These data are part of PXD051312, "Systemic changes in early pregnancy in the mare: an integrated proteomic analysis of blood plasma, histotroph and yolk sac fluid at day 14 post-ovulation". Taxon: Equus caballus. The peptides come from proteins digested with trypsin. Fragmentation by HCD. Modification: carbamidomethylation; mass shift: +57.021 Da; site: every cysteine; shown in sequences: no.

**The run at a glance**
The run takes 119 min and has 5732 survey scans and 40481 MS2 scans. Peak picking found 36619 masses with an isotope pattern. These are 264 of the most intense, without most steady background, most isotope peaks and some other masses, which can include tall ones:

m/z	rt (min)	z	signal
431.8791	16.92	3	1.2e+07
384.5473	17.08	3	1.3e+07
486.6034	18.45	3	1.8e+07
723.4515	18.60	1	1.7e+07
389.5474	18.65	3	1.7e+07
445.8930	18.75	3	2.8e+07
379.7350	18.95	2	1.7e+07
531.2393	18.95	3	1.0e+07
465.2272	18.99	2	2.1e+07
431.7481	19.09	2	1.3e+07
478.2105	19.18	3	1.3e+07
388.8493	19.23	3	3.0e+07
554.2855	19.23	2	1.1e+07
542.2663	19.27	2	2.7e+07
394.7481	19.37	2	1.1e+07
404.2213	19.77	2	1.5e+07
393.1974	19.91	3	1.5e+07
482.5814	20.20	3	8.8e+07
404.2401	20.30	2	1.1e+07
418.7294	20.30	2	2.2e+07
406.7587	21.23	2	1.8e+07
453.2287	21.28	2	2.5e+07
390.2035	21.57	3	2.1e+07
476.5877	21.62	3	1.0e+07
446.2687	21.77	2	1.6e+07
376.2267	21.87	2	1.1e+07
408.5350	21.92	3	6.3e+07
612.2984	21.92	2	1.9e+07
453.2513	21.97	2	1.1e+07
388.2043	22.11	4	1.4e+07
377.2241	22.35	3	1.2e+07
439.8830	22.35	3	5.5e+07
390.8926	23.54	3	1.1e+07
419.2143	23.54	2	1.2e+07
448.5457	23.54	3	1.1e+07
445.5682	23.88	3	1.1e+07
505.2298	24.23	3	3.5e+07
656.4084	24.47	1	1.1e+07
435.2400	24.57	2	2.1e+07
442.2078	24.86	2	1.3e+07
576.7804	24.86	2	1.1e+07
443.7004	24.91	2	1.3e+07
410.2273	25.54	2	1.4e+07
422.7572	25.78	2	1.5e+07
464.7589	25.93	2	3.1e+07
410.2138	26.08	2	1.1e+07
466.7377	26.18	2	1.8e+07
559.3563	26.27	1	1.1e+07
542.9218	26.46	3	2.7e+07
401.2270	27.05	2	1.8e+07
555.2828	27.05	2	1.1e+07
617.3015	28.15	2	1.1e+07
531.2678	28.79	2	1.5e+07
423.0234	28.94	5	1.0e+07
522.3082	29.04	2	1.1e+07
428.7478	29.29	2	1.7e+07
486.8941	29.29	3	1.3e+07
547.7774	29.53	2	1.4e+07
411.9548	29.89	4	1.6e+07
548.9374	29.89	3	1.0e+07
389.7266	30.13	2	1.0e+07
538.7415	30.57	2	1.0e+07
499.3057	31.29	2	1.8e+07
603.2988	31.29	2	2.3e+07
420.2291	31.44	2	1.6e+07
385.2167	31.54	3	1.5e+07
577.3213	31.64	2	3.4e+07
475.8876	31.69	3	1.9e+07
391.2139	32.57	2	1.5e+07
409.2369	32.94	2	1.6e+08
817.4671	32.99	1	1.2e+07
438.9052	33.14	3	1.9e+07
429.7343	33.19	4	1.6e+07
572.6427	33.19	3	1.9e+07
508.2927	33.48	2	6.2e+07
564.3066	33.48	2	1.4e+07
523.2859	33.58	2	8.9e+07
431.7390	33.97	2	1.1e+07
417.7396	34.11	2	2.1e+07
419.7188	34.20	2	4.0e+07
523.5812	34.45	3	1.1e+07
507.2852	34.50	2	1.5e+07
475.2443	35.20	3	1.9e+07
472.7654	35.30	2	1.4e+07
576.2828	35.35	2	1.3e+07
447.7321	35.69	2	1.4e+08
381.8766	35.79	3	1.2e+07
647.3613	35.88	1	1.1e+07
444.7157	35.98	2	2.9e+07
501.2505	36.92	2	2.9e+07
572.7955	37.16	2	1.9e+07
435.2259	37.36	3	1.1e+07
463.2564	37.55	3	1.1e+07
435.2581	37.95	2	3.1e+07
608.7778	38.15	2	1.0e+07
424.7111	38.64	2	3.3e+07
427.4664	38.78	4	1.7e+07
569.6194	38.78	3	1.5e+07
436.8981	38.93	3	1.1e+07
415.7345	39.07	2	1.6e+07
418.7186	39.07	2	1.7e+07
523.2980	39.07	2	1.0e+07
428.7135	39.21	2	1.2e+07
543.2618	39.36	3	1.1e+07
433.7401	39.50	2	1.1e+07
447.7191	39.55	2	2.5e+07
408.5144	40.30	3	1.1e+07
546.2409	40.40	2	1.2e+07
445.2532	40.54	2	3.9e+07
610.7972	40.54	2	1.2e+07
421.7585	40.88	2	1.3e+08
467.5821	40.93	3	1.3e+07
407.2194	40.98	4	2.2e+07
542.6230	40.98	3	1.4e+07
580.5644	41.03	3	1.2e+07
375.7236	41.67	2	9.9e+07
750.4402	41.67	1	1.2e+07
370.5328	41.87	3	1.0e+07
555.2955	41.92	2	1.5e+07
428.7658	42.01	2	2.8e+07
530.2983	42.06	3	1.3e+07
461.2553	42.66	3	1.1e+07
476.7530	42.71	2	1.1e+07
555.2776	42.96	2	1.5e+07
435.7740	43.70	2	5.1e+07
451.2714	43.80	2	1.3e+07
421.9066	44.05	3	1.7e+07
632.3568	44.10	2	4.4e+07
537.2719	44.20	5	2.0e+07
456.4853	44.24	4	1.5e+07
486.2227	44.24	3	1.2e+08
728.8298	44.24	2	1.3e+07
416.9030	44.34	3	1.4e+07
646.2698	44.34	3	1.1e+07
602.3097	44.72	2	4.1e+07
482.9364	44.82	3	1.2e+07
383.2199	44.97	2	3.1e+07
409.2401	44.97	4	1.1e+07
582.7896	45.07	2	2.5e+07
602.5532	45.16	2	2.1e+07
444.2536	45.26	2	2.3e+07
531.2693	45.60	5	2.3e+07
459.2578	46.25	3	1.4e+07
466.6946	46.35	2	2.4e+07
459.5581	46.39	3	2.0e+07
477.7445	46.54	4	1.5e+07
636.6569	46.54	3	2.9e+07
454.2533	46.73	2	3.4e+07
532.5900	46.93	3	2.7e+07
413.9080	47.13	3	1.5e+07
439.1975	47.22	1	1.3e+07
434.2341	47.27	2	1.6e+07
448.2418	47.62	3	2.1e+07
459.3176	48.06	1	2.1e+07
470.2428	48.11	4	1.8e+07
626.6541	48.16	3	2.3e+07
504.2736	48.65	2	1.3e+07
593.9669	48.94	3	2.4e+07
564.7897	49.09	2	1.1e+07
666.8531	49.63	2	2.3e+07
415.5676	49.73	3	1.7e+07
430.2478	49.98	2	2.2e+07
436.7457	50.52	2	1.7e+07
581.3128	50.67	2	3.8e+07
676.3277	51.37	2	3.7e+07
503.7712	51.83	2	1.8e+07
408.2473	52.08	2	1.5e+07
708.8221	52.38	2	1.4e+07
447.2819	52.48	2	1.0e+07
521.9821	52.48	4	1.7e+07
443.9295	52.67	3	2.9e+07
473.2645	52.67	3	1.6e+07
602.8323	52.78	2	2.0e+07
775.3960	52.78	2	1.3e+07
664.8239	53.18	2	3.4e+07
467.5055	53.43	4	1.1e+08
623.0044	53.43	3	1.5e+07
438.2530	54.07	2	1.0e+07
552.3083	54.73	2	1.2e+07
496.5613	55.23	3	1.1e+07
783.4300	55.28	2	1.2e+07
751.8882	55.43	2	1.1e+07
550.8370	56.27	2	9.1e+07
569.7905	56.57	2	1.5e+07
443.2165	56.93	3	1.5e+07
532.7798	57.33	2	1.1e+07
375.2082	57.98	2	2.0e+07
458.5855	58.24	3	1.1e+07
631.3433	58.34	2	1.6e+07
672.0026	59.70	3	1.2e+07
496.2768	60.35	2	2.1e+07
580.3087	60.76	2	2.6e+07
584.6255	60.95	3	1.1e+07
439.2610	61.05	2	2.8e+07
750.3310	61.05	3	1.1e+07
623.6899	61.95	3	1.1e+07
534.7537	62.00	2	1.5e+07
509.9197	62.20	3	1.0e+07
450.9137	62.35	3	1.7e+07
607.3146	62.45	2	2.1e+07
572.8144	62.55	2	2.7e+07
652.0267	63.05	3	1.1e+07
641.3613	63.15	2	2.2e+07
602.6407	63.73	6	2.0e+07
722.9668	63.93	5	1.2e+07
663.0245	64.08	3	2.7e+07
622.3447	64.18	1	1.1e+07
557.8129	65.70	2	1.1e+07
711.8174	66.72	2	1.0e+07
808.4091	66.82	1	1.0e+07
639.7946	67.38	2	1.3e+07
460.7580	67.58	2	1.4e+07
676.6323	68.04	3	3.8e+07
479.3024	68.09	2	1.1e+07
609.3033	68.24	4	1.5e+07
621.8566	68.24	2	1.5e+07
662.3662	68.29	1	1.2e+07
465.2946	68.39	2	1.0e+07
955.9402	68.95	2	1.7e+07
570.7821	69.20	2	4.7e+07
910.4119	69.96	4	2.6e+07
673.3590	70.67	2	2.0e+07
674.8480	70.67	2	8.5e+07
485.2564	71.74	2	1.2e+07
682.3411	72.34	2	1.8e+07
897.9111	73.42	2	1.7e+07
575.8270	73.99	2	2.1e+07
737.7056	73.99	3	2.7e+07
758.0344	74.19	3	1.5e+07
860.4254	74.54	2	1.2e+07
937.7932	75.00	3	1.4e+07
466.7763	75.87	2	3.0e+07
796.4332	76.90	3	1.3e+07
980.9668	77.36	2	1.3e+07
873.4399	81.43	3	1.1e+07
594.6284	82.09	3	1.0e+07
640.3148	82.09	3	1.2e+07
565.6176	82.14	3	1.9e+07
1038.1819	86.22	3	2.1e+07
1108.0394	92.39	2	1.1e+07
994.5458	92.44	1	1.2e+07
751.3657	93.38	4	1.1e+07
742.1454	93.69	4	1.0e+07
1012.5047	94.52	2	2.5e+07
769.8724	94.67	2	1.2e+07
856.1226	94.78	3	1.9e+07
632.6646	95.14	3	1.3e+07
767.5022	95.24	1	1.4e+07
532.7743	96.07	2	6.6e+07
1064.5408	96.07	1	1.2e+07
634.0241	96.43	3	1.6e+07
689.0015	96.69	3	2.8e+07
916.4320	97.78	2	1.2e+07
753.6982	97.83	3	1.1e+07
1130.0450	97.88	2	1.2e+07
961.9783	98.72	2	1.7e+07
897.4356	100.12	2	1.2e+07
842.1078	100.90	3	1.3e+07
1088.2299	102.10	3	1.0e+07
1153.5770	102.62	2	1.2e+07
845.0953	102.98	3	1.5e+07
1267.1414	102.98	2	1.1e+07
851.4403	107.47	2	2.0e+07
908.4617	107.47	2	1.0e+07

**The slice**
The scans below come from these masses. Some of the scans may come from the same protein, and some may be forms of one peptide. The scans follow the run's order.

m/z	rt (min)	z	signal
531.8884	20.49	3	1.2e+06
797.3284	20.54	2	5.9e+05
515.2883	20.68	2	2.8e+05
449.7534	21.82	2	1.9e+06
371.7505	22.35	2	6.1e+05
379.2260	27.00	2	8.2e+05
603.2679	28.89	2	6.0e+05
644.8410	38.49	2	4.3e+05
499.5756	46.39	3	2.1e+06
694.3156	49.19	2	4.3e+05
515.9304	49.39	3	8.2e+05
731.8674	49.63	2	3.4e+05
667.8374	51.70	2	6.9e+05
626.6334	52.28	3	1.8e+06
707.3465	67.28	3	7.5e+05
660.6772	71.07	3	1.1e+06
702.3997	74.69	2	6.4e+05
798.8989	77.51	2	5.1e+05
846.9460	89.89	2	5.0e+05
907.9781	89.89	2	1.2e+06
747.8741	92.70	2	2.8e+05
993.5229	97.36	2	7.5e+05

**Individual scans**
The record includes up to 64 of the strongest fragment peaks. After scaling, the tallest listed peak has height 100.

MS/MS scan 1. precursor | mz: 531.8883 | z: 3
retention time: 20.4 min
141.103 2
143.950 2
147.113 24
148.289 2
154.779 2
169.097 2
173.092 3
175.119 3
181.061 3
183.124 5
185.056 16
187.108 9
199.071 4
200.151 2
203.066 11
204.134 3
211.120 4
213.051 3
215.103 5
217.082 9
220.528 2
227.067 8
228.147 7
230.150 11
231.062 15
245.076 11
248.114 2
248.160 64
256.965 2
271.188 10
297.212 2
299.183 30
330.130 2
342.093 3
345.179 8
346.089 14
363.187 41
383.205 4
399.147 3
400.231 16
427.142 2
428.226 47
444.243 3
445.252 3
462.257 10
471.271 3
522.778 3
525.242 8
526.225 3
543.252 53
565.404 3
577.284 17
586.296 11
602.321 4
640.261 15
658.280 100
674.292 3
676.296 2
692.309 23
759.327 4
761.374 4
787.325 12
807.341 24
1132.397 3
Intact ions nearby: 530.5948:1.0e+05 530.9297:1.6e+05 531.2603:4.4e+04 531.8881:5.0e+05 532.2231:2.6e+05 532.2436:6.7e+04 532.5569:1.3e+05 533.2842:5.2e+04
Leading candidate: RAAEDDEDDDVDTK [secure, 99%]
From: Prothymosin alpha (A0A9L0RBN8)
What each peak is: {"147.113": "y1", "173.092": "y3-H2O^2+", "187.108": "int DV-CO", "199.071": "int DT-H2O", "200.151": "a2", "203.066": "int DD-CO", "211.120": "b2-NH3", "215.103": "int DV", "217.082": "int DT", "227.067": "int ED-H2O", "228.147": "b2", "230.150": "y2-H2O", "231.062": "int DD", "245.076": "int ED", "248.160": "y2", "271.188": "a3", "299.183": "b3", "330.130": "int DDV", "345.179": "y3-H2O", "346.089": "int DDD", "363.187": "y3", "400.231": "a4", "428.226": "b4", "444.243": "y4-H2O", "462.257": "y4", "525.242": "b5-H2O", "526.225": "b5-NH3", "543.252": "b5", "577.284": "y5", "658.280": "b6", "692.309": "y6", "759.327": "a7", "787.325": "b7", "807.341": "y7", "1132.397": "b10"}

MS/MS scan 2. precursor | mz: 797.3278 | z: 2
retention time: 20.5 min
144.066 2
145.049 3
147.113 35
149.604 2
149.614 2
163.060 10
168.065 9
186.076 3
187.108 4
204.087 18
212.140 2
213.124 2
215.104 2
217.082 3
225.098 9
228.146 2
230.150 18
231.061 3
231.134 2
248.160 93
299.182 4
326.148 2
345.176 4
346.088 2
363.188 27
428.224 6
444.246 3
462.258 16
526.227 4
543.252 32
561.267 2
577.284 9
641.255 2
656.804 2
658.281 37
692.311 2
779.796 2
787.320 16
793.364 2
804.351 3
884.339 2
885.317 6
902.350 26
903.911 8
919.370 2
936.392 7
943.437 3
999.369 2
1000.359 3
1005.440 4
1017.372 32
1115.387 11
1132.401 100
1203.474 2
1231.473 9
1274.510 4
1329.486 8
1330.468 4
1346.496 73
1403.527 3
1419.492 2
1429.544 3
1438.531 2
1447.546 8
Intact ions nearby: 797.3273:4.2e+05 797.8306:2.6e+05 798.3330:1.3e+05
The same neutral mass as scan 1, at another charge and at about the same time. The peaks in common include that scan's b7, b10, y1, y2, y3, y4, y5 and y6.
Leading candidate: RAAEDDEDDDVDTK [secure, 99%]
From: Prothymosin alpha (A0A9L0RBN8)
What each peak is: {"147.113": "y1", "187.108": "int DV-CO", "215.104": "int DV", "217.082": "int DT", "228.146": "b2", "230.150": "y2-H2O", "231.061": "int DD", "231.134": "y2-NH3", "248.160": "y2", "299.182": "b3", "345.176": "y3-H2O", "346.088": "int DDD", "363.188": "y3", "428.224": "b4", "444.246": "y4-H2O", "462.258": "y4", "526.227": "b5-NH3", "543.252": "b5", "577.284": "y5", "641.255": "b6-NH3", "658.281": "b6", "692.311": "y6", "787.320": "b7", "884.339": "b8-H2O", "885.317": "b8-NH3", "902.350": "b8", "999.369": "b9-H2O", "1000.359": "b9-NH3", "1017.372": "b9", "1115.387": "b10-NH3", "1132.401": "b10", "1203.474": "a11", "1231.473": "b11", "1346.496": "b12", "1429.544": "b13-H2O", "1447.546": "b13"}

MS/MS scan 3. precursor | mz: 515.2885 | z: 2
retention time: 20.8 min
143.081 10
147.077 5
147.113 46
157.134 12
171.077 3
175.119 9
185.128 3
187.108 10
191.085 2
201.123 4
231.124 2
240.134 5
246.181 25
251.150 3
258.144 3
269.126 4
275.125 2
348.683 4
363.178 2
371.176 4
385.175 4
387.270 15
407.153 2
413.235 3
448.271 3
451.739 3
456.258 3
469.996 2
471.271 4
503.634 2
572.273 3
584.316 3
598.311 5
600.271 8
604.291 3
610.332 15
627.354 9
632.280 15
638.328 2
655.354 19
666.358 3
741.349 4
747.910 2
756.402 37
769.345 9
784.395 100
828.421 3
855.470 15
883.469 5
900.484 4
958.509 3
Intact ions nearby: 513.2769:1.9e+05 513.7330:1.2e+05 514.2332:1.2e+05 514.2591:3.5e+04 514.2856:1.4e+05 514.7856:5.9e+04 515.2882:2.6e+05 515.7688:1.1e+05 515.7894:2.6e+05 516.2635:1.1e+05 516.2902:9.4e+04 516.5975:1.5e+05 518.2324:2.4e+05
Leading candidate: AIDRAGAEVK [secure, 99%]
From: Apoptosis-inducing factor 1, mitochondrial (AIFM1, F6WXF6)
What each peak is: {"147.113": "y1", "157.134": "a2", "185.128": "b2", "246.181": "y2", "456.258": "b4", "584.316": "b6", "627.354": "a7", "638.328": "b7-NH3", "655.354": "b7", "756.402": "a8", "784.395": "b8", "828.421": "y8-NH3", "855.470": "a9", "883.469": "b9"}

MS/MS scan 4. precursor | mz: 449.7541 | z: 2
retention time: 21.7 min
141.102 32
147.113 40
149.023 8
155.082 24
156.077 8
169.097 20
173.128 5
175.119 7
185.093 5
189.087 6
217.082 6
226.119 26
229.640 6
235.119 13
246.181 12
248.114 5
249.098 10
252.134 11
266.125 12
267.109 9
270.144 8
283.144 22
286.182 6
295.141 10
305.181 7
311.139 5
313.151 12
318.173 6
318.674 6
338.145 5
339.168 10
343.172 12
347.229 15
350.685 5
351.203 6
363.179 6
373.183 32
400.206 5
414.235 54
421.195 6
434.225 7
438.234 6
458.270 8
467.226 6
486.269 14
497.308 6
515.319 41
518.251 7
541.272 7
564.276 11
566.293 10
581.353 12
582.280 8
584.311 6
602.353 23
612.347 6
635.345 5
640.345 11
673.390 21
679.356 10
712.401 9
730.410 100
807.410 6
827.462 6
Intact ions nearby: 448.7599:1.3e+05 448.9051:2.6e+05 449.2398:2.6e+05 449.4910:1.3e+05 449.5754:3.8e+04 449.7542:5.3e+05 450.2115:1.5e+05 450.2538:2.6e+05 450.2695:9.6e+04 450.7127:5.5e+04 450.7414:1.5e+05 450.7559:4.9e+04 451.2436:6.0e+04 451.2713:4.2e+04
Leading candidate: APGASPATVK [secure, 99%]
From: S-methyl-5'-thioadenosine phosphorylase (MTAP, F7C819)
What each peak is: {"141.102": "a2", "147.113": "y1", "155.082": "int PG", "169.097": "b2", "185.093": "int SP", "226.119": "b3", "246.181": "y2", "252.134": "int PAT-H2O", "270.144": "int PAT", "313.151": "int PGAS", "347.229": "y3", "414.235": "y9^2+", "497.308": "y5-H2O", "515.319": "y5", "602.353": "y6", "673.390": "y7", "712.401": "y8-H2O", "730.410": "y8", "827.462": "y9"}

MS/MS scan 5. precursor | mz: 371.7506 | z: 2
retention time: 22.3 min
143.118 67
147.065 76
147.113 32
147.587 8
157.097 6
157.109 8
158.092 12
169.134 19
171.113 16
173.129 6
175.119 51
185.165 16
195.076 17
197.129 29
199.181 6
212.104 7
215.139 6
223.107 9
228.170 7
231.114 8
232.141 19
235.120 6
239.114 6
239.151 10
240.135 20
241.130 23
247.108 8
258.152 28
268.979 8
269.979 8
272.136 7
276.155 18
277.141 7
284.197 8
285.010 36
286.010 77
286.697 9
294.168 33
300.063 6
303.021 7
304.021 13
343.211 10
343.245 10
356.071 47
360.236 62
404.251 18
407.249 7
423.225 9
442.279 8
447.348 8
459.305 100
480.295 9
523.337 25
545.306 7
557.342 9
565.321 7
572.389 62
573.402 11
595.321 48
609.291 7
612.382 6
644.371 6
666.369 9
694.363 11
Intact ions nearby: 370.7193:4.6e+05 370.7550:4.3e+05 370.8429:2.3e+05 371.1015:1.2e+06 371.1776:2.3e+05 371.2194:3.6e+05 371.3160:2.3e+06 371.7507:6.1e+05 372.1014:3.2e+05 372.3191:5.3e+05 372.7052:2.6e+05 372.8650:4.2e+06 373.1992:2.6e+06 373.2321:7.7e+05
Leading candidate: GLIVKGR [secure, 99%]
From: Malic enzyme (ME1, A0A3Q2LP79)
What each peak is: {"143.118": "a2", "157.109": "y1-H2O", "158.092": "y1-NH3", "171.113": "b2", "175.119": "y1", "232.141": "y2", "284.197": "b3", "286.697": "y5^2+", "343.211": "y3-NH3", "360.236": "y3", "442.279": "y4-NH3", "459.305": "y4", "572.389": "y5"}

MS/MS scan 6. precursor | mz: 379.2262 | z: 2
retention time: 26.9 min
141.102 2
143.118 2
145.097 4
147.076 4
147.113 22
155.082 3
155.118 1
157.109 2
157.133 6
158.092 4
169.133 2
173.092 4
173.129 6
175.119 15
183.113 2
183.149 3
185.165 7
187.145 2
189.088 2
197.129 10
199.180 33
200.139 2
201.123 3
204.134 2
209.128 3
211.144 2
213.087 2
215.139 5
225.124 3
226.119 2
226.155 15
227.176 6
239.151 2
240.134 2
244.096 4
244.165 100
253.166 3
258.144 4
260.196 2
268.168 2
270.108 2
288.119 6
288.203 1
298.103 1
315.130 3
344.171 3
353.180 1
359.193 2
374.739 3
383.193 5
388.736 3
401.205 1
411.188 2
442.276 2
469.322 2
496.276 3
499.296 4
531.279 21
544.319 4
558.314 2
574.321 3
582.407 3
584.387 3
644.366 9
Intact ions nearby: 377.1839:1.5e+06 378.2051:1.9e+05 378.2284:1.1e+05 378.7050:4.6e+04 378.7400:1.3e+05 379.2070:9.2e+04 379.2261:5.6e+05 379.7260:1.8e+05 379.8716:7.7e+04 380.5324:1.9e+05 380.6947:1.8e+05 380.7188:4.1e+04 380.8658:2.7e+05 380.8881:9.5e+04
Leading candidate: LLTADPK [probable, 95%]
From: Succinate--CoA ligase [GDP-forming] subunit beta, mitochondrial (SUCLG2, A0A9L0R6G7)
What each peak is: {"145.097": "int TA-CO", "147.113": "y1", "155.082": "int TA-H2O", "173.092": "int TA", "187.145": "int LT-CO", "197.129": "int LT-H2O", "199.180": "a2", "213.087": "int DP", "215.139": "int LT", "226.155": "y2-H2O", "227.176": "b2", "244.165": "y2", "270.108": "int TAD-H2O", "288.119": "int TAD", "359.193": "y3", "401.205": "int LTAD", "496.276": "b5-H2O", "531.279": "y5", "644.366": "y6"}

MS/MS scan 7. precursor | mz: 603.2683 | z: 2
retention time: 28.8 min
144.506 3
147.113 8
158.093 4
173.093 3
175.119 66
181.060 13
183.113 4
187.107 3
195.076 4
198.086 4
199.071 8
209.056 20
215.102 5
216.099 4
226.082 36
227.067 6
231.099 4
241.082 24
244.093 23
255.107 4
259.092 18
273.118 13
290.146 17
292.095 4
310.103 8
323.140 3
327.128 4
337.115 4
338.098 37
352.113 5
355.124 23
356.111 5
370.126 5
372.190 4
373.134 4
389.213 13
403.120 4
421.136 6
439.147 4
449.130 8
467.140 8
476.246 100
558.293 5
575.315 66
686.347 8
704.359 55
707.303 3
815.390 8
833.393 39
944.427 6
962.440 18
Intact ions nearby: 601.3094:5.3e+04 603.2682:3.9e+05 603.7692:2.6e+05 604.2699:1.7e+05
Leading candidate: ENEEEVSVDR [secure, 99%]
From: S-methyl-5'-thioadenosine phosphorylase (MTAP, F7C819)
What each peak is: {"158.093": "y1-NH3", "175.119": "y1", "187.107": "int VS", "215.102": "int VD", "216.099": "a2", "226.082": "b2-H2O", "227.067": "b2-NH3", "231.099": "int EE-CO", "241.082": "int EE-H2O", "244.093": "b2", "259.092": "int EE", "273.118": "y2-NH3", "290.146": "y2", "355.124": "b3-H2O", "356.111": "b3-NH3", "372.190": "y3-NH3", "373.134": "b3", "389.213": "y3", "476.246": "y4", "558.293": "y5-NH3", "575.315": "y5", "686.347": "y6-H2O", "704.359": "y6", "815.390": "y7-H2O", "833.393": "y7", "944.427": "y8-H2O", "962.440": "y8"}

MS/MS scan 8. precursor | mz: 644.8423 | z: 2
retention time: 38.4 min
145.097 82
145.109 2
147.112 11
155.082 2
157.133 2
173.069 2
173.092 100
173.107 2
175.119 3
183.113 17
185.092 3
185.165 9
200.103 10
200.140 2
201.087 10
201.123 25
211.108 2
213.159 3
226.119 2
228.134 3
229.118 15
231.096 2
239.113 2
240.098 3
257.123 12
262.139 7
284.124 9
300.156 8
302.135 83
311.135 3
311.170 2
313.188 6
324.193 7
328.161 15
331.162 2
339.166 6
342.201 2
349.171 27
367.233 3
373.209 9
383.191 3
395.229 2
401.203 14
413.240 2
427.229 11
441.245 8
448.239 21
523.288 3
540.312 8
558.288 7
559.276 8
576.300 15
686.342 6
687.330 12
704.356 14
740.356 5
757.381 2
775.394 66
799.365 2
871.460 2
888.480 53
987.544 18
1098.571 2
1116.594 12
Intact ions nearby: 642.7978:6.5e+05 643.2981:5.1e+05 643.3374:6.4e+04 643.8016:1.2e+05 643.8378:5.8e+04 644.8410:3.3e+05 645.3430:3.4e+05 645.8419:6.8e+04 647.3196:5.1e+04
Leading candidate: TAEVIAQQVSDK [secure, 99%]
From: Malic enzyme (ME1, A0A3Q2LP79)
What each peak is: {"145.097": "a2", "147.112": "y1", "155.082": "b2-H2O", "173.092": "b2", "185.165": "int VI-CO", "200.103": "int AQ", "200.140": "int QV-CO", "201.087": "int AE", "201.123": "int EV-CO", "211.108": "int EV-H2O", "213.159": "int VI", "228.134": "int QV", "229.118": "int EV", "257.123": "int QQ", "262.139": "y2", "284.124": "b3-H2O", "300.156": "int AEV", "302.135": "b3", "313.188": "int IAQ", "324.193": "int EVI-H2O", "328.161": "int AQQ", "331.162": "y3-H2O", "342.201": "int EVI", "349.171": "y3", "373.209": "a4", "383.191": "b4-H2O", "401.203": "b4", "413.240": "int AEVI", "427.229": "int AQQV", "441.245": "int IAQQ", "448.239": "y4", "558.288": "y5-H2O", "559.276": "y5-NH3", "576.300": "y5", "686.342": "y6-H2O", "687.330": "y6-NH3", "704.356": "y6", "757.381": "y7-H2O", "775.394": "y7", "871.460": "y8-NH3", "888.480": "y8", "987.544": "y9", "1098.571": "y10-H2O", "1116.594": "y10"}

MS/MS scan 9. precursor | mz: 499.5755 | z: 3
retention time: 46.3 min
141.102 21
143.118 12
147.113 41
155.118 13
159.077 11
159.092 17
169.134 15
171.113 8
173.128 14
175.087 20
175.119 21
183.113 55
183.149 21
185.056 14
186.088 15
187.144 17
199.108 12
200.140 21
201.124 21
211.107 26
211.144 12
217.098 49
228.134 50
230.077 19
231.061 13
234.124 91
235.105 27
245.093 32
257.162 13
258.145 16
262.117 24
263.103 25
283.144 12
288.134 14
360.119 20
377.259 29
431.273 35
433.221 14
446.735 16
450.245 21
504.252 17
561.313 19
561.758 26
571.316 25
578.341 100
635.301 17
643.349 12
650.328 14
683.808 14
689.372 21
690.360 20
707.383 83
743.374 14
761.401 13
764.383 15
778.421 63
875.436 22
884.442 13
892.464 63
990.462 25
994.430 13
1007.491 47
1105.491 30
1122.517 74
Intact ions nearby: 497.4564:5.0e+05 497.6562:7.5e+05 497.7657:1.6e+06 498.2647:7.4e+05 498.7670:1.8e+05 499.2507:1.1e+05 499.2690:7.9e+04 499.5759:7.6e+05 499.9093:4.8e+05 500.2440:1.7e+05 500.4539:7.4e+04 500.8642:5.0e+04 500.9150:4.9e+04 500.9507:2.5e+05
Leading candidate: INFDDNAEFRQK [secure, 99%]
From: Succinate--CoA ligase [GDP-forming] subunit beta, mitochondrial (SUCLG2, A0A9L0R6G7)
What each peak is: {"147.113": "y1", "186.088": "int NA", "200.140": "a2", "211.107": "b2-NH3", "228.134": "b2", "230.077": "int DN", "231.061": "int DD", "234.124": "int NF-CO", "257.162": "y2-H2O", "258.145": "y2-NH3", "262.117": "int NF", "263.103": "int FD", "431.273": "y3", "433.221": "int EFR", "446.735": "y7^2+", "504.252": "y8^2+", "561.313": "y4-NH3", "561.758": "y9^2+", "578.341": "y4", "635.301": "y10^2+", "683.808": "y11-NH3^2+", "689.372": "y5-H2O", "690.360": "y5-NH3", "707.383": "y5", "761.401": "y6-NH3", "778.421": "y6", "875.436": "y7-NH3", "892.464": "y7", "990.462": "y8-NH3", "1007.491": "y8", "1105.491": "y9-NH3", "1122.517": "y9"}

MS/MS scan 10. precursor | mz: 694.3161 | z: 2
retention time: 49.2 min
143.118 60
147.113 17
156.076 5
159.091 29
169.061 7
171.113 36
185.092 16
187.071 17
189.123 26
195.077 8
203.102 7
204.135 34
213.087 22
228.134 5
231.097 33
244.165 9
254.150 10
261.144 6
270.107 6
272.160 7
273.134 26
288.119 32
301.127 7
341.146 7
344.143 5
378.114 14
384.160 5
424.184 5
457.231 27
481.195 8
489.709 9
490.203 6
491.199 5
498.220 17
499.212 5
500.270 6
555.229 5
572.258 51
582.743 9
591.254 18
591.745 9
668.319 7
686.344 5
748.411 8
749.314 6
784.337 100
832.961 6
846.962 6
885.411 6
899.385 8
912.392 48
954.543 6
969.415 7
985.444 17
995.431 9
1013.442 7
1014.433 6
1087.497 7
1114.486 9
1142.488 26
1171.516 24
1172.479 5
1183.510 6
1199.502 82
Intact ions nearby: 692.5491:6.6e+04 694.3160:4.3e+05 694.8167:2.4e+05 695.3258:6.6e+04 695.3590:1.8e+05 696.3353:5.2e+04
Leading candidate: NWRDPDQTEGLG [secure, 99%]
From: Gelsolin (GSN, Q28372)
What each peak is: {"159.091": "W immonium", "169.061": "int EG-H2O", "171.113": "y2-H2O", "185.092": "int DP-CO", "187.071": "int EG", "189.123": "y2", "203.102": "int TE-CO", "213.087": "int DP", "228.134": "y3-H2O", "231.097": "int TE", "270.107": "int TEG-H2O", "273.134": "a2", "288.119": "int TEG", "301.127": "b2", "341.146": "int PDQ", "384.160": "b6-NH3^2+", "457.231": "b3", "498.220": "b8-H2O^2+", "555.229": "b4-NH3", "572.258": "b4", "591.254": "b10-H2O^2+", "591.745": "b10-NH3^2+", "784.337": "b6", "912.392": "b7", "985.444": "a8", "995.431": "b8-H2O", "1013.442": "b8", "1087.497": "y10", "1114.486": "a9", "1142.488": "b9", "1171.516": "a10", "1199.502": "b10"}

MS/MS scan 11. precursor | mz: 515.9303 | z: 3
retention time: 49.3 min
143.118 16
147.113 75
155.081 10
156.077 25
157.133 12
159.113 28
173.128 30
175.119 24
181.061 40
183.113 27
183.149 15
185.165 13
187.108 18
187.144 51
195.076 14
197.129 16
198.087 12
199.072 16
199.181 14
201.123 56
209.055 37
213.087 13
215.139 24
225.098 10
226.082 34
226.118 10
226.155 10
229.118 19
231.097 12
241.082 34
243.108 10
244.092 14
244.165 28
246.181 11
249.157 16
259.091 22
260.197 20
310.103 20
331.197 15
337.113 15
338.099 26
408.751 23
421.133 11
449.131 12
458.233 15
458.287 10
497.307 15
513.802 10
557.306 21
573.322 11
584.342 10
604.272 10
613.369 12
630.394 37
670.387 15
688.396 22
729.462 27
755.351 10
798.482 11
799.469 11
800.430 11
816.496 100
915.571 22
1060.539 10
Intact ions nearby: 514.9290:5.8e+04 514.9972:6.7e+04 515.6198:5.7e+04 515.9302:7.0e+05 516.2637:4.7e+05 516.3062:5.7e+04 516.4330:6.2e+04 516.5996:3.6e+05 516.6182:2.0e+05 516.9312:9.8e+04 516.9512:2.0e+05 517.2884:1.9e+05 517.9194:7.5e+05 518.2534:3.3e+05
Against scan 7, this peptide measures about 340.25 Da heavier. The peaks in common include that scan's b2. Shifted by that mass: that scan's y2 to 630.394 (y5 here), y3 to 729.462 (y6 here), y4 to 816.496 (y7 here), y5 to 915.571 (y8 here).
Leading candidate: ENEEEVSVDRVLK [secure, 99%]
From: S-methyl-5'-thioadenosine phosphorylase (MTAP, F7C819)
What each peak is: {"147.113": "y1", "226.082": "b2-H2O", "244.092": "b2", "260.197": "y2", "408.751": "y7^2+", "458.233": "int SVDR", "458.287": "y8^2+", "513.802": "y9-H2O^2+", "613.369": "y5-NH3", "630.394": "y5", "729.462": "y6", "798.482": "y7-H2O", "799.469": "y7-NH3", "816.496": "y7", "915.571": "y8"}

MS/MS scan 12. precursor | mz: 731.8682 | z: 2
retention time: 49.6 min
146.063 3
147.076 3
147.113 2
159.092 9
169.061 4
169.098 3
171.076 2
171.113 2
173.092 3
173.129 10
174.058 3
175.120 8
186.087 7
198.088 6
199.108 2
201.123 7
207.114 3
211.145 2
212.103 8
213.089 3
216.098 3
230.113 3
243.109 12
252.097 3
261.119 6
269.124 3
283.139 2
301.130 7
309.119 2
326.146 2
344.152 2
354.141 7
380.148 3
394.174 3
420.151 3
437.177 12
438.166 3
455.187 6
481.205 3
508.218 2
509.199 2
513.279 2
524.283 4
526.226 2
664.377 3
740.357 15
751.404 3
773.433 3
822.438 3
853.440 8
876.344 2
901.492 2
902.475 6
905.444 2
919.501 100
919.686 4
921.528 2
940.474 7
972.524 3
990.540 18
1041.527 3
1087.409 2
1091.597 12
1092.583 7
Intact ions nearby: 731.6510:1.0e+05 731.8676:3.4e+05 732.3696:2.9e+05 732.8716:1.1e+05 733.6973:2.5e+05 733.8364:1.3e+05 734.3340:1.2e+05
Leading candidate: EGGQTAPASTRLFQ [secure, 99%]
From: Gelsolin (GSN, Q28372)
What each peak is: {"147.076": "y1", "169.061": "b2-H2O", "169.098": "int AP", "173.092": "int TA", "186.087": "int GQ", "212.103": "int QT-H2O", "216.098": "a3", "230.113": "int QT", "243.109": "int GGQ", "354.141": "b4-H2O", "455.187": "b5-H2O", "513.279": "int PASTR", "526.226": "b6-H2O", "664.377": "y5", "751.404": "y6", "822.438": "y7", "901.492": "y8-H2O", "902.475": "y8-NH3", "919.501": "y8", "972.524": "y9-H2O", "990.540": "y9", "1091.597": "y10"}

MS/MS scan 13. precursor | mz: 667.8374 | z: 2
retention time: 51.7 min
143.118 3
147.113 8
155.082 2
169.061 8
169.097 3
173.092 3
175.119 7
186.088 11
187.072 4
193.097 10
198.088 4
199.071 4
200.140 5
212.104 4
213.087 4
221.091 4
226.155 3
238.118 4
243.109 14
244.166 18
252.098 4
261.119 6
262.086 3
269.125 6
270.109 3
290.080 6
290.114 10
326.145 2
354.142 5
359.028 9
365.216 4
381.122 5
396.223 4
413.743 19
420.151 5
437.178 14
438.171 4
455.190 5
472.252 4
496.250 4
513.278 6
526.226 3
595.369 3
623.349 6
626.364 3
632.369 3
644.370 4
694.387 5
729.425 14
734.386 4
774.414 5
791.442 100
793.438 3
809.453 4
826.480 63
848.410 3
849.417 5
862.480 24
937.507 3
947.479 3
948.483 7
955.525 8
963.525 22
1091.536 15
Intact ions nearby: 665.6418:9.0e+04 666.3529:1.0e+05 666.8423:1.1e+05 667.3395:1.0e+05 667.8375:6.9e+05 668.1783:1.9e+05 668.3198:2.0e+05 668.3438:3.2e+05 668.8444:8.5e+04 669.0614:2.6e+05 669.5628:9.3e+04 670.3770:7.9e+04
Compared with scan 12, the neutral mass is about 128.06 Da lighter. Moved by the same mass: scan 12's y6 to 623.349 (y5 here), y7 to 694.387 (y6 here), y8 to 791.442 (y7 here), y9 to 862.480 (y8 here), y10 to 963.525 (y9 here).
Leading candidate: EGGQTAPASTRLF [secure, 99%]
From: Gelsolin (GSN, Q28372)
What each peak is: {"169.061": "b2-H2O", "187.072": "b2", "243.109": "int GGQ", "354.142": "b4-H2O", "396.223": "y7^2+", "455.190": "b5-H2O", "513.278": "int PASTR", "526.226": "b6-H2O", "623.349": "y5", "626.364": "int PASTRL", "694.387": "y6", "774.414": "y7-NH3", "791.442": "y7", "862.480": "y8", "963.525": "y9"}

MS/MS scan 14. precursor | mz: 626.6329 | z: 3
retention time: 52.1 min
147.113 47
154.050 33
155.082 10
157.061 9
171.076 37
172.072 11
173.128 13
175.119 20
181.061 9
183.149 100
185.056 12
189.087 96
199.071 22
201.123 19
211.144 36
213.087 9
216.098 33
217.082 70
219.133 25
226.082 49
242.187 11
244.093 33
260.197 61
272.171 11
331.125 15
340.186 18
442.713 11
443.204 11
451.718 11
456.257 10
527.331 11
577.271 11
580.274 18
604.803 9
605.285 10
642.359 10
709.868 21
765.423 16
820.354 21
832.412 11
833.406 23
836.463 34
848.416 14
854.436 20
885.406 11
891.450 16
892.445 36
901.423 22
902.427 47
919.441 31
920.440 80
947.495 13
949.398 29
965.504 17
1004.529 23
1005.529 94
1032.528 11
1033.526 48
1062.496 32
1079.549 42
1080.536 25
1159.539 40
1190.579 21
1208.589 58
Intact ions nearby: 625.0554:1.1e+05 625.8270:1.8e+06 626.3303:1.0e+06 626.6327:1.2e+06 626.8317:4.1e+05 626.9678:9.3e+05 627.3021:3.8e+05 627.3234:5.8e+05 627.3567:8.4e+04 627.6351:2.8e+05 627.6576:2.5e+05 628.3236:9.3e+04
Leading candidate: SENEPIENEAARYDLK [secure, 99%]
From: Succinate--CoA ligase [GDP-forming] subunit beta, mitochondrial (SUCLG2, A0A9L0R6G7)
What each peak is: {"147.113": "y1", "189.087": "a2", "199.071": "b2-H2O", "217.082": "b2", "242.187": "y2-H2O", "260.197": "y2", "331.125": "b3", "340.186": "int EPI", "604.803": "y10^2+", "709.868": "y12^2+", "765.423": "y6", "836.463": "y7", "947.495": "y8-H2O", "965.504": "y8", "1079.549": "y9", "1190.579": "y10-H2O", "1208.589": "y10"}

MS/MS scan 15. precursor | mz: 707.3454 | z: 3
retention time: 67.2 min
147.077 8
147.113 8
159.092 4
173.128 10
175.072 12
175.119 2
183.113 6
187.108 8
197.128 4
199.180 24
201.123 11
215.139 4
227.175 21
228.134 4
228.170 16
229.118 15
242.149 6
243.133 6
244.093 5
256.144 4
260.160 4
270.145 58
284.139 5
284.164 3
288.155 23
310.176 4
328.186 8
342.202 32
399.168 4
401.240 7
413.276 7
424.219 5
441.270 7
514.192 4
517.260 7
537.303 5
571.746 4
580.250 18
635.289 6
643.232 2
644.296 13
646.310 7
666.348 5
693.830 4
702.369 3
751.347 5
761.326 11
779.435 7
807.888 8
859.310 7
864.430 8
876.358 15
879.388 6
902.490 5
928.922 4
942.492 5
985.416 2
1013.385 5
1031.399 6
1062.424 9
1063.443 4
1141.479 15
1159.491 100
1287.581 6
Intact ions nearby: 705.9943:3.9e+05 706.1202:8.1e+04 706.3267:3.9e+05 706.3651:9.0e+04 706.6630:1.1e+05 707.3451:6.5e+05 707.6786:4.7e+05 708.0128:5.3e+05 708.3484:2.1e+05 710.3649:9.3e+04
Leading candidate: not identified

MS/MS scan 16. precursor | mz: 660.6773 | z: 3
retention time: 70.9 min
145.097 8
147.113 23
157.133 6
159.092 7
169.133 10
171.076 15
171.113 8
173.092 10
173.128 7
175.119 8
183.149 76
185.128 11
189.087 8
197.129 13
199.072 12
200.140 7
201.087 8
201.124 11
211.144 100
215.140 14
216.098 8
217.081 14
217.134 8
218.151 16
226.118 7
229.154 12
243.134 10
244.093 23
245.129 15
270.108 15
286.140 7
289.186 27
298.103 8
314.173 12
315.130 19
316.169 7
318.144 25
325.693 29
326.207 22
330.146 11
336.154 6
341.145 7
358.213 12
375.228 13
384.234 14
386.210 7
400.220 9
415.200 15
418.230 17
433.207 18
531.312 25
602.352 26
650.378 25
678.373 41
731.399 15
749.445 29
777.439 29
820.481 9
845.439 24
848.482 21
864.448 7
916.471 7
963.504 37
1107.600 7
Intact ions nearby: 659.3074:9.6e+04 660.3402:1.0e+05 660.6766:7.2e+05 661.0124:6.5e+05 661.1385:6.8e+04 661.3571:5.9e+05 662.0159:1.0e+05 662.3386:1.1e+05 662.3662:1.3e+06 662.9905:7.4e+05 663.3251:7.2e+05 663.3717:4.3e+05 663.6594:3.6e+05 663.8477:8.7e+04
Leading candidate: VQRFFVADTANEALEAAK [secure, 99%]
From: Succinate--CoA ligase [GDP-forming] subunit beta, mitochondrial (SUCLG2, A0A9L0R6G7)
What each peak is: {"145.097": "y3^2+", "147.113": "y1", "200.140": "a2", "201.124": "y2-NH3", "218.151": "y2", "286.140": "int VAD", "289.186": "y3", "314.173": "int EAL", "315.130": "int ANE", "384.234": "b3", "400.220": "y4-H2O", "418.230": "y4", "433.207": "int FVAD", "531.312": "b4", "602.352": "y6", "650.378": "a5", "678.373": "b5", "731.399": "y7", "749.445": "a6", "777.439": "b6", "820.481": "a7", "845.439": "y8", "848.482": "b7", "916.471": "y9", "963.504": "b8"}

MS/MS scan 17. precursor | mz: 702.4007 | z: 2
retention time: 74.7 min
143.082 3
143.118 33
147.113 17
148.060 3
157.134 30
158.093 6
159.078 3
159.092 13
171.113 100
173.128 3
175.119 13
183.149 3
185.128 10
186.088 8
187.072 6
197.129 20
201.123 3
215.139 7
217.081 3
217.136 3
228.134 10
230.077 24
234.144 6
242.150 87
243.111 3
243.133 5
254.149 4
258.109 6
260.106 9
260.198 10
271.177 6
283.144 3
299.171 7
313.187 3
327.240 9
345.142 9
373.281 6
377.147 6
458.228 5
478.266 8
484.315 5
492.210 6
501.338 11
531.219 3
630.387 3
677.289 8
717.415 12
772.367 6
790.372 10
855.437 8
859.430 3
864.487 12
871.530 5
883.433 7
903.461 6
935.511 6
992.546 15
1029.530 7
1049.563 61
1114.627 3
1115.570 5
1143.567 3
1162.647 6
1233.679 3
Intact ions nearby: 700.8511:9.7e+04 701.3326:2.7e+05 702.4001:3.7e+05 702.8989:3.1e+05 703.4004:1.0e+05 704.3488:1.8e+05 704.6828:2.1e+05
Leading candidate: VAAIGGAFSEQILK [secure, 99%]
From: Malic enzyme (ME1, A0A3Q2LP79)
What each peak is: {"143.082": "int AA", "143.118": "a2", "147.113": "y1", "157.134": "int AI-CO", "171.113": "b2", "185.128": "int AI", "186.088": "int GGA", "217.081": "int SE", "228.134": "int IGG", "242.150": "b3", "258.109": "int EQ", "260.198": "y2", "299.171": "int AIGG", "313.187": "int AAIG", "345.142": "int SEQ", "373.281": "y3", "458.228": "int SEQI", "484.315": "y4-NH3", "492.210": "int FSEQ", "501.338": "y4", "630.387": "y5", "717.415": "y6", "864.487": "y7", "903.461": "b10", "935.511": "y8", "992.546": "y9", "1049.563": "y10", "1162.647": "y11", "1233.679": "y12"}

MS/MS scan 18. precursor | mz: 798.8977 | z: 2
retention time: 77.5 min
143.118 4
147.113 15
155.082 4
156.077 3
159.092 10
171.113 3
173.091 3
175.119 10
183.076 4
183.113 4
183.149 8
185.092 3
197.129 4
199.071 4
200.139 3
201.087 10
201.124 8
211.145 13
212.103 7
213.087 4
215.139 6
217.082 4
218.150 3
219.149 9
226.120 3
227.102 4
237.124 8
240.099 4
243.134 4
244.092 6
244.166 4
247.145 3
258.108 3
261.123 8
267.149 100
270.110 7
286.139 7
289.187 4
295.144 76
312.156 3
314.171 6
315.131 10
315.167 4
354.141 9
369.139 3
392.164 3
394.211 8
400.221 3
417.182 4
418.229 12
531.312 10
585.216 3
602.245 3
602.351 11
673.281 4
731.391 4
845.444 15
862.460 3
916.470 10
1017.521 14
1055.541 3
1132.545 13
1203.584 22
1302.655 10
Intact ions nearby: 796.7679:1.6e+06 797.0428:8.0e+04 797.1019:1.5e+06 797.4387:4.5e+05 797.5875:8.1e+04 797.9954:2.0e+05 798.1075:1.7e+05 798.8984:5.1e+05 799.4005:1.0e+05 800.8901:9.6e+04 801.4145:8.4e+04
Compared with scan 16, this peptide measures about 383.23 Da lighter. The peaks in common include scan 16's y1, y2, y3, y4, y6, y7, y8 and y9. Moved by the same mass: that scan's b5 to 295.144 (b2 here), b6 to 394.211 (b3 here).
Leading candidate: FFVADTANEALEAAK [secure, 99%]
From: Succinate--CoA ligase [GDP-forming] subunit beta, mitochondrial (SUCLG2, A0A9L0R6G7)
What each peak is: {"143.118": "int VA-CO", "147.113": "y1", "155.082": "int TA-H2O", "171.113": "int VA", "173.091": "int TA", "183.076": "int EA-H2O", "199.071": "int DT-H2O", "200.139": "y2-H2O", "201.087": "int EA", "201.124": "y2-NH3", "215.139": "int LE-CO", "217.082": "int DT", "218.150": "y2", "219.149": "int FV-CO", "243.134": "int LE", "244.092": "int NE", "247.145": "int FV", "267.149": "a2", "286.139": "int VAD", "289.187": "y3", "295.144": "b2", "314.171": "int EAL", "315.131": "int ANE", "394.211": "b3", "400.221": "y4-H2O", "418.229": "y4", "531.312": "y5", "602.351": "y6", "731.391": "y7", "845.444": "y8", "916.470": "y9", "1017.521": "y10", "1132.545": "y11", "1203.584": "y12", "1302.655": "y13"}

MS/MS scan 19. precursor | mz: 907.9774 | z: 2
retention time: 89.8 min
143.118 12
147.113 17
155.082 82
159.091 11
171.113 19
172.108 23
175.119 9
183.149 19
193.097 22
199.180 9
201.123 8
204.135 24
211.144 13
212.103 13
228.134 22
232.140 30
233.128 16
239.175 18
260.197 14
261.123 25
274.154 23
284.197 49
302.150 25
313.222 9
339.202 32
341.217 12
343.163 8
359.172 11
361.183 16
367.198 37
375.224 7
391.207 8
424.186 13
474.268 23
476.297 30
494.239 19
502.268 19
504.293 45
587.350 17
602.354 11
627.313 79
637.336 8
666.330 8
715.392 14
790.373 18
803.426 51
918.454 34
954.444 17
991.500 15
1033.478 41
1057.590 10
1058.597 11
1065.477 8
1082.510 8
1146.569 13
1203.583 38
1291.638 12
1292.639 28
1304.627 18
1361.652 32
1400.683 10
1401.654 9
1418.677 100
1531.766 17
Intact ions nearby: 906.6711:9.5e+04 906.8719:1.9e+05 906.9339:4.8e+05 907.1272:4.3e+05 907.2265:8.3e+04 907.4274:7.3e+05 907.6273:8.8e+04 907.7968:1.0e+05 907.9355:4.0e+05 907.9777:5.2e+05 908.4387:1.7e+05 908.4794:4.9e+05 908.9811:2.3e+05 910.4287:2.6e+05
Leading candidate: IGIIGGTGLDDSEILEGR [secure, 99%]
From: S-methyl-5'-thioadenosine phosphorylase (MTAP, F7C819)
What each peak is: {"143.118": "a2", "171.113": "b2", "175.119": "y1", "228.134": "int IGG", "232.140": "y2", "284.197": "b3", "341.217": "int GIIG", "361.183": "y3", "474.268": "y4", "587.350": "y5", "803.426": "y7", "918.454": "y8", "1033.478": "y9", "1146.569": "y10", "1203.583": "y11", "1304.627": "y12", "1361.652": "y13", "1401.654": "y14-NH3", "1418.677": "y14", "1531.766": "y15"}

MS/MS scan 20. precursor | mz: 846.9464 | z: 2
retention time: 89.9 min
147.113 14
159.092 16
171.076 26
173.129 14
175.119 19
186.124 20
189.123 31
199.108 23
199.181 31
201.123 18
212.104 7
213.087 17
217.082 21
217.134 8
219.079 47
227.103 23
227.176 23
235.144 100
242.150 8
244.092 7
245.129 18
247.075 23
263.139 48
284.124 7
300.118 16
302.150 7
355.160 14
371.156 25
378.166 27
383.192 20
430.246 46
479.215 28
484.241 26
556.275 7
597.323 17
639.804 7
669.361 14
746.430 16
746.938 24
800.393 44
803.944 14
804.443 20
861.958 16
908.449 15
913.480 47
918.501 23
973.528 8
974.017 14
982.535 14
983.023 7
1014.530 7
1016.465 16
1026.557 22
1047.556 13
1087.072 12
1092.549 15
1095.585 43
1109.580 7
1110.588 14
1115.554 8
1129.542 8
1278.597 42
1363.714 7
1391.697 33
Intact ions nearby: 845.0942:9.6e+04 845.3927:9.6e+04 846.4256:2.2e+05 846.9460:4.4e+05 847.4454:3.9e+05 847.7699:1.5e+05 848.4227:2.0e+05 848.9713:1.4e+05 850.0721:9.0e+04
Leading candidate: YVDTPFGKPSDALILG [secure, 99%]
From: S-methyl-5'-thioadenosine phosphorylase (MTAP, F7C819)
What each peak is: {"189.123": "y2", "235.144": "a2", "245.129": "b2-H2O", "263.139": "b2", "300.118": "int PSD", "302.150": "int PFG", "371.156": "int PSDA", "378.166": "b3", "430.246": "int PFGK", "479.215": "b4", "484.241": "int PSDAL", "597.323": "int PSDALI", "639.804": "b12^2+", "908.449": "b8", "1278.597": "b12", "1391.697": "b13"}

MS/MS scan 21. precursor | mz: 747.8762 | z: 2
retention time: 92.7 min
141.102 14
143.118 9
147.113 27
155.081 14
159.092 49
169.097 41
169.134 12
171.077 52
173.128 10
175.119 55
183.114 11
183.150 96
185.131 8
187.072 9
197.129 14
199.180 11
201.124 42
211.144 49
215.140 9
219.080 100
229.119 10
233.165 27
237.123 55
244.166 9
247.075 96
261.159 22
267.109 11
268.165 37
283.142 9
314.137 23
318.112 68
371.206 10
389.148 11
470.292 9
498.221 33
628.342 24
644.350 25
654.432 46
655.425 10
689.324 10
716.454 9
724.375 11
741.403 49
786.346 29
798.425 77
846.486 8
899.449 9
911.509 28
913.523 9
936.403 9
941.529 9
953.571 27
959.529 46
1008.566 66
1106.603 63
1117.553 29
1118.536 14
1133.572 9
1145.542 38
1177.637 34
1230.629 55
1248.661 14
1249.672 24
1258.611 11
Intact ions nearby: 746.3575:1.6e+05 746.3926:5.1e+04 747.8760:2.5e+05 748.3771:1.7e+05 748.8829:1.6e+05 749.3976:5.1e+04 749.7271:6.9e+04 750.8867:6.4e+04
Leading candidate: DMAAFNERPIIFA [secure, 99%]
From: Malic enzyme (ME1, A0A3Q2LP79)
What each peak is: {"219.080": "a2", "237.123": "y2", "247.075": "b2", "318.112": "b3", "389.148": "b4", "941.529": "y8-H2O", "959.529": "y8", "1106.603": "y9", "1145.542": "b10", "1177.637": "y10", "1248.661": "y11"}

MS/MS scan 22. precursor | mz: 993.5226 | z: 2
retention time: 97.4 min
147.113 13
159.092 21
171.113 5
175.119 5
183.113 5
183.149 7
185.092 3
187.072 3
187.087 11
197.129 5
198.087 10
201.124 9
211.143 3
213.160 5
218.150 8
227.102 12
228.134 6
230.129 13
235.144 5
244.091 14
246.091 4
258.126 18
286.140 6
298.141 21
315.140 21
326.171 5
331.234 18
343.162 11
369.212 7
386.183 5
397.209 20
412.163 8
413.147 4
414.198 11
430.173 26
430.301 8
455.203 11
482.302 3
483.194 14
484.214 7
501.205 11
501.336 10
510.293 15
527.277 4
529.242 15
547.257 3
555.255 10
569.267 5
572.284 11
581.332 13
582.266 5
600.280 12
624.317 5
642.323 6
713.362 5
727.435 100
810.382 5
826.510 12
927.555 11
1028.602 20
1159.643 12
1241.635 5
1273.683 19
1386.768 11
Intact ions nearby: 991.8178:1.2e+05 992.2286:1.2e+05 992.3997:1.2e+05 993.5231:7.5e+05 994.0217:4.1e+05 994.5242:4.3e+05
Leading candidate: AWGADVINMTTVPEAVLAK [secure, 99%]
From: S-methyl-5'-thioadenosine phosphorylase (MTAP, F7C819)
What each peak is: {"147.113": "y1", "159.092": "W immonium", "171.113": "int AV", "187.072": "int AD", "197.129": "int VP", "201.124": "y2-NH3", "213.160": "int VI", "218.150": "y2", "227.102": "int PE", "228.134": "int IN", "230.129": "a2", "244.091": "int GAD", "246.091": "int NM", "258.126": "b2", "286.140": "int ADV", "298.141": "int PEA", "315.140": "b3", "326.171": "int VPE", "331.234": "y3", "343.162": "int GADV", "386.183": "b4", "397.209": "int VPEA", "430.173": "int WGAD", "430.301": "y4", "483.194": "b5-H2O", "501.205": "b5", "501.336": "y5", "510.293": "int PEAVL", "572.284": "a6", "581.332": "int PEAVLA", "582.266": "b6-H2O", "600.280": "b6", "713.362": "b7", "727.435": "y7", "810.382": "b8-NH3", "826.510": "y8", "927.555": "y9", "1028.602": "y10", "1159.643": "y11", "1273.683": "y12", "1386.768": "y13"}

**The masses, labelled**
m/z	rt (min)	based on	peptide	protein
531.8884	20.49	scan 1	RAAEDDEDDDVDTK	Prothymosin alpha (A0A9L0RBN8)
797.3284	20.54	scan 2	RAAEDDEDDDVDTK	Prothymosin alpha (A0A9L0RBN8)
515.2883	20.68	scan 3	AIDRAGAEVK	AIFM1
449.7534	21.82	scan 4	APGASPATVK	MTAP
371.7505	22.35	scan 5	GLIVKGR	ME1
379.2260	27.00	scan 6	LLTADPK	SUCLG2
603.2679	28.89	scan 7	ENEEEVSVDR	MTAP
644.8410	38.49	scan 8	TAEVIAQQVSDK	ME1
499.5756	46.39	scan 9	INFDDNAEFRQK	SUCLG2
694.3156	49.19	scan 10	NWRDPDQTEGLG	GSN
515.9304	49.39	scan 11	ENEEEVSVDRVLK	MTAP
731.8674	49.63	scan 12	EGGQTAPASTRLFQ	GSN
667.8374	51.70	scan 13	EGGQTAPASTRLF	GSN
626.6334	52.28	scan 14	SENEPIENEAARYDLK	SUCLG2
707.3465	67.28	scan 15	unknown	-
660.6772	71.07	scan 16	VQRFFVADTANEALEAAK	SUCLG2
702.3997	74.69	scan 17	VAAIGGAFSEQILK	ME1
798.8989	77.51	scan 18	FFVADTANEALEAAK	SUCLG2
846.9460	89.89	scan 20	YVDTPFGKPSDALILG	MTAP
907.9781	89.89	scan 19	IGIIGGTGLDDSEILEGR	MTAP
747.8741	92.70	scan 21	DMAAFNERPIIFA	ME1
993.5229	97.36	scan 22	AWGADVINMTTVPEAVLAK	MTAP

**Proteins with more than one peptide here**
- Scans 4, 7, 11, 19, 20 and 22: 6 peptides of S-methyl-5'-thioadenosine phosphorylase (MTAP, F7C819). These scans cover residues 2-29, 33-48, 188-206 and 226-238 of its 283 residues.
- Scans 5, 8, 17 and 21: 4 peptides of Malic enzyme (ME1, A0A3Q2LP79). These scans cover residues 323-329, 364-390 and 466-477 of its 557 residues.
- Scans 6, 9, 14, 16 and 18: 5 peptides of Succinate--CoA ligase [GDP-forming] subunit beta, mitochondrial (SUCLG2, A0A9L0R6G7). These scans cover residues 39-56, 243-254, 263-278 and 331-337 of its 415 residues.
- Scans 10, 12 and 13: 3 peptides of Gelsolin (GSN, Q28372). These scans cover residues 344-355 and 503-516 of its 731 residues.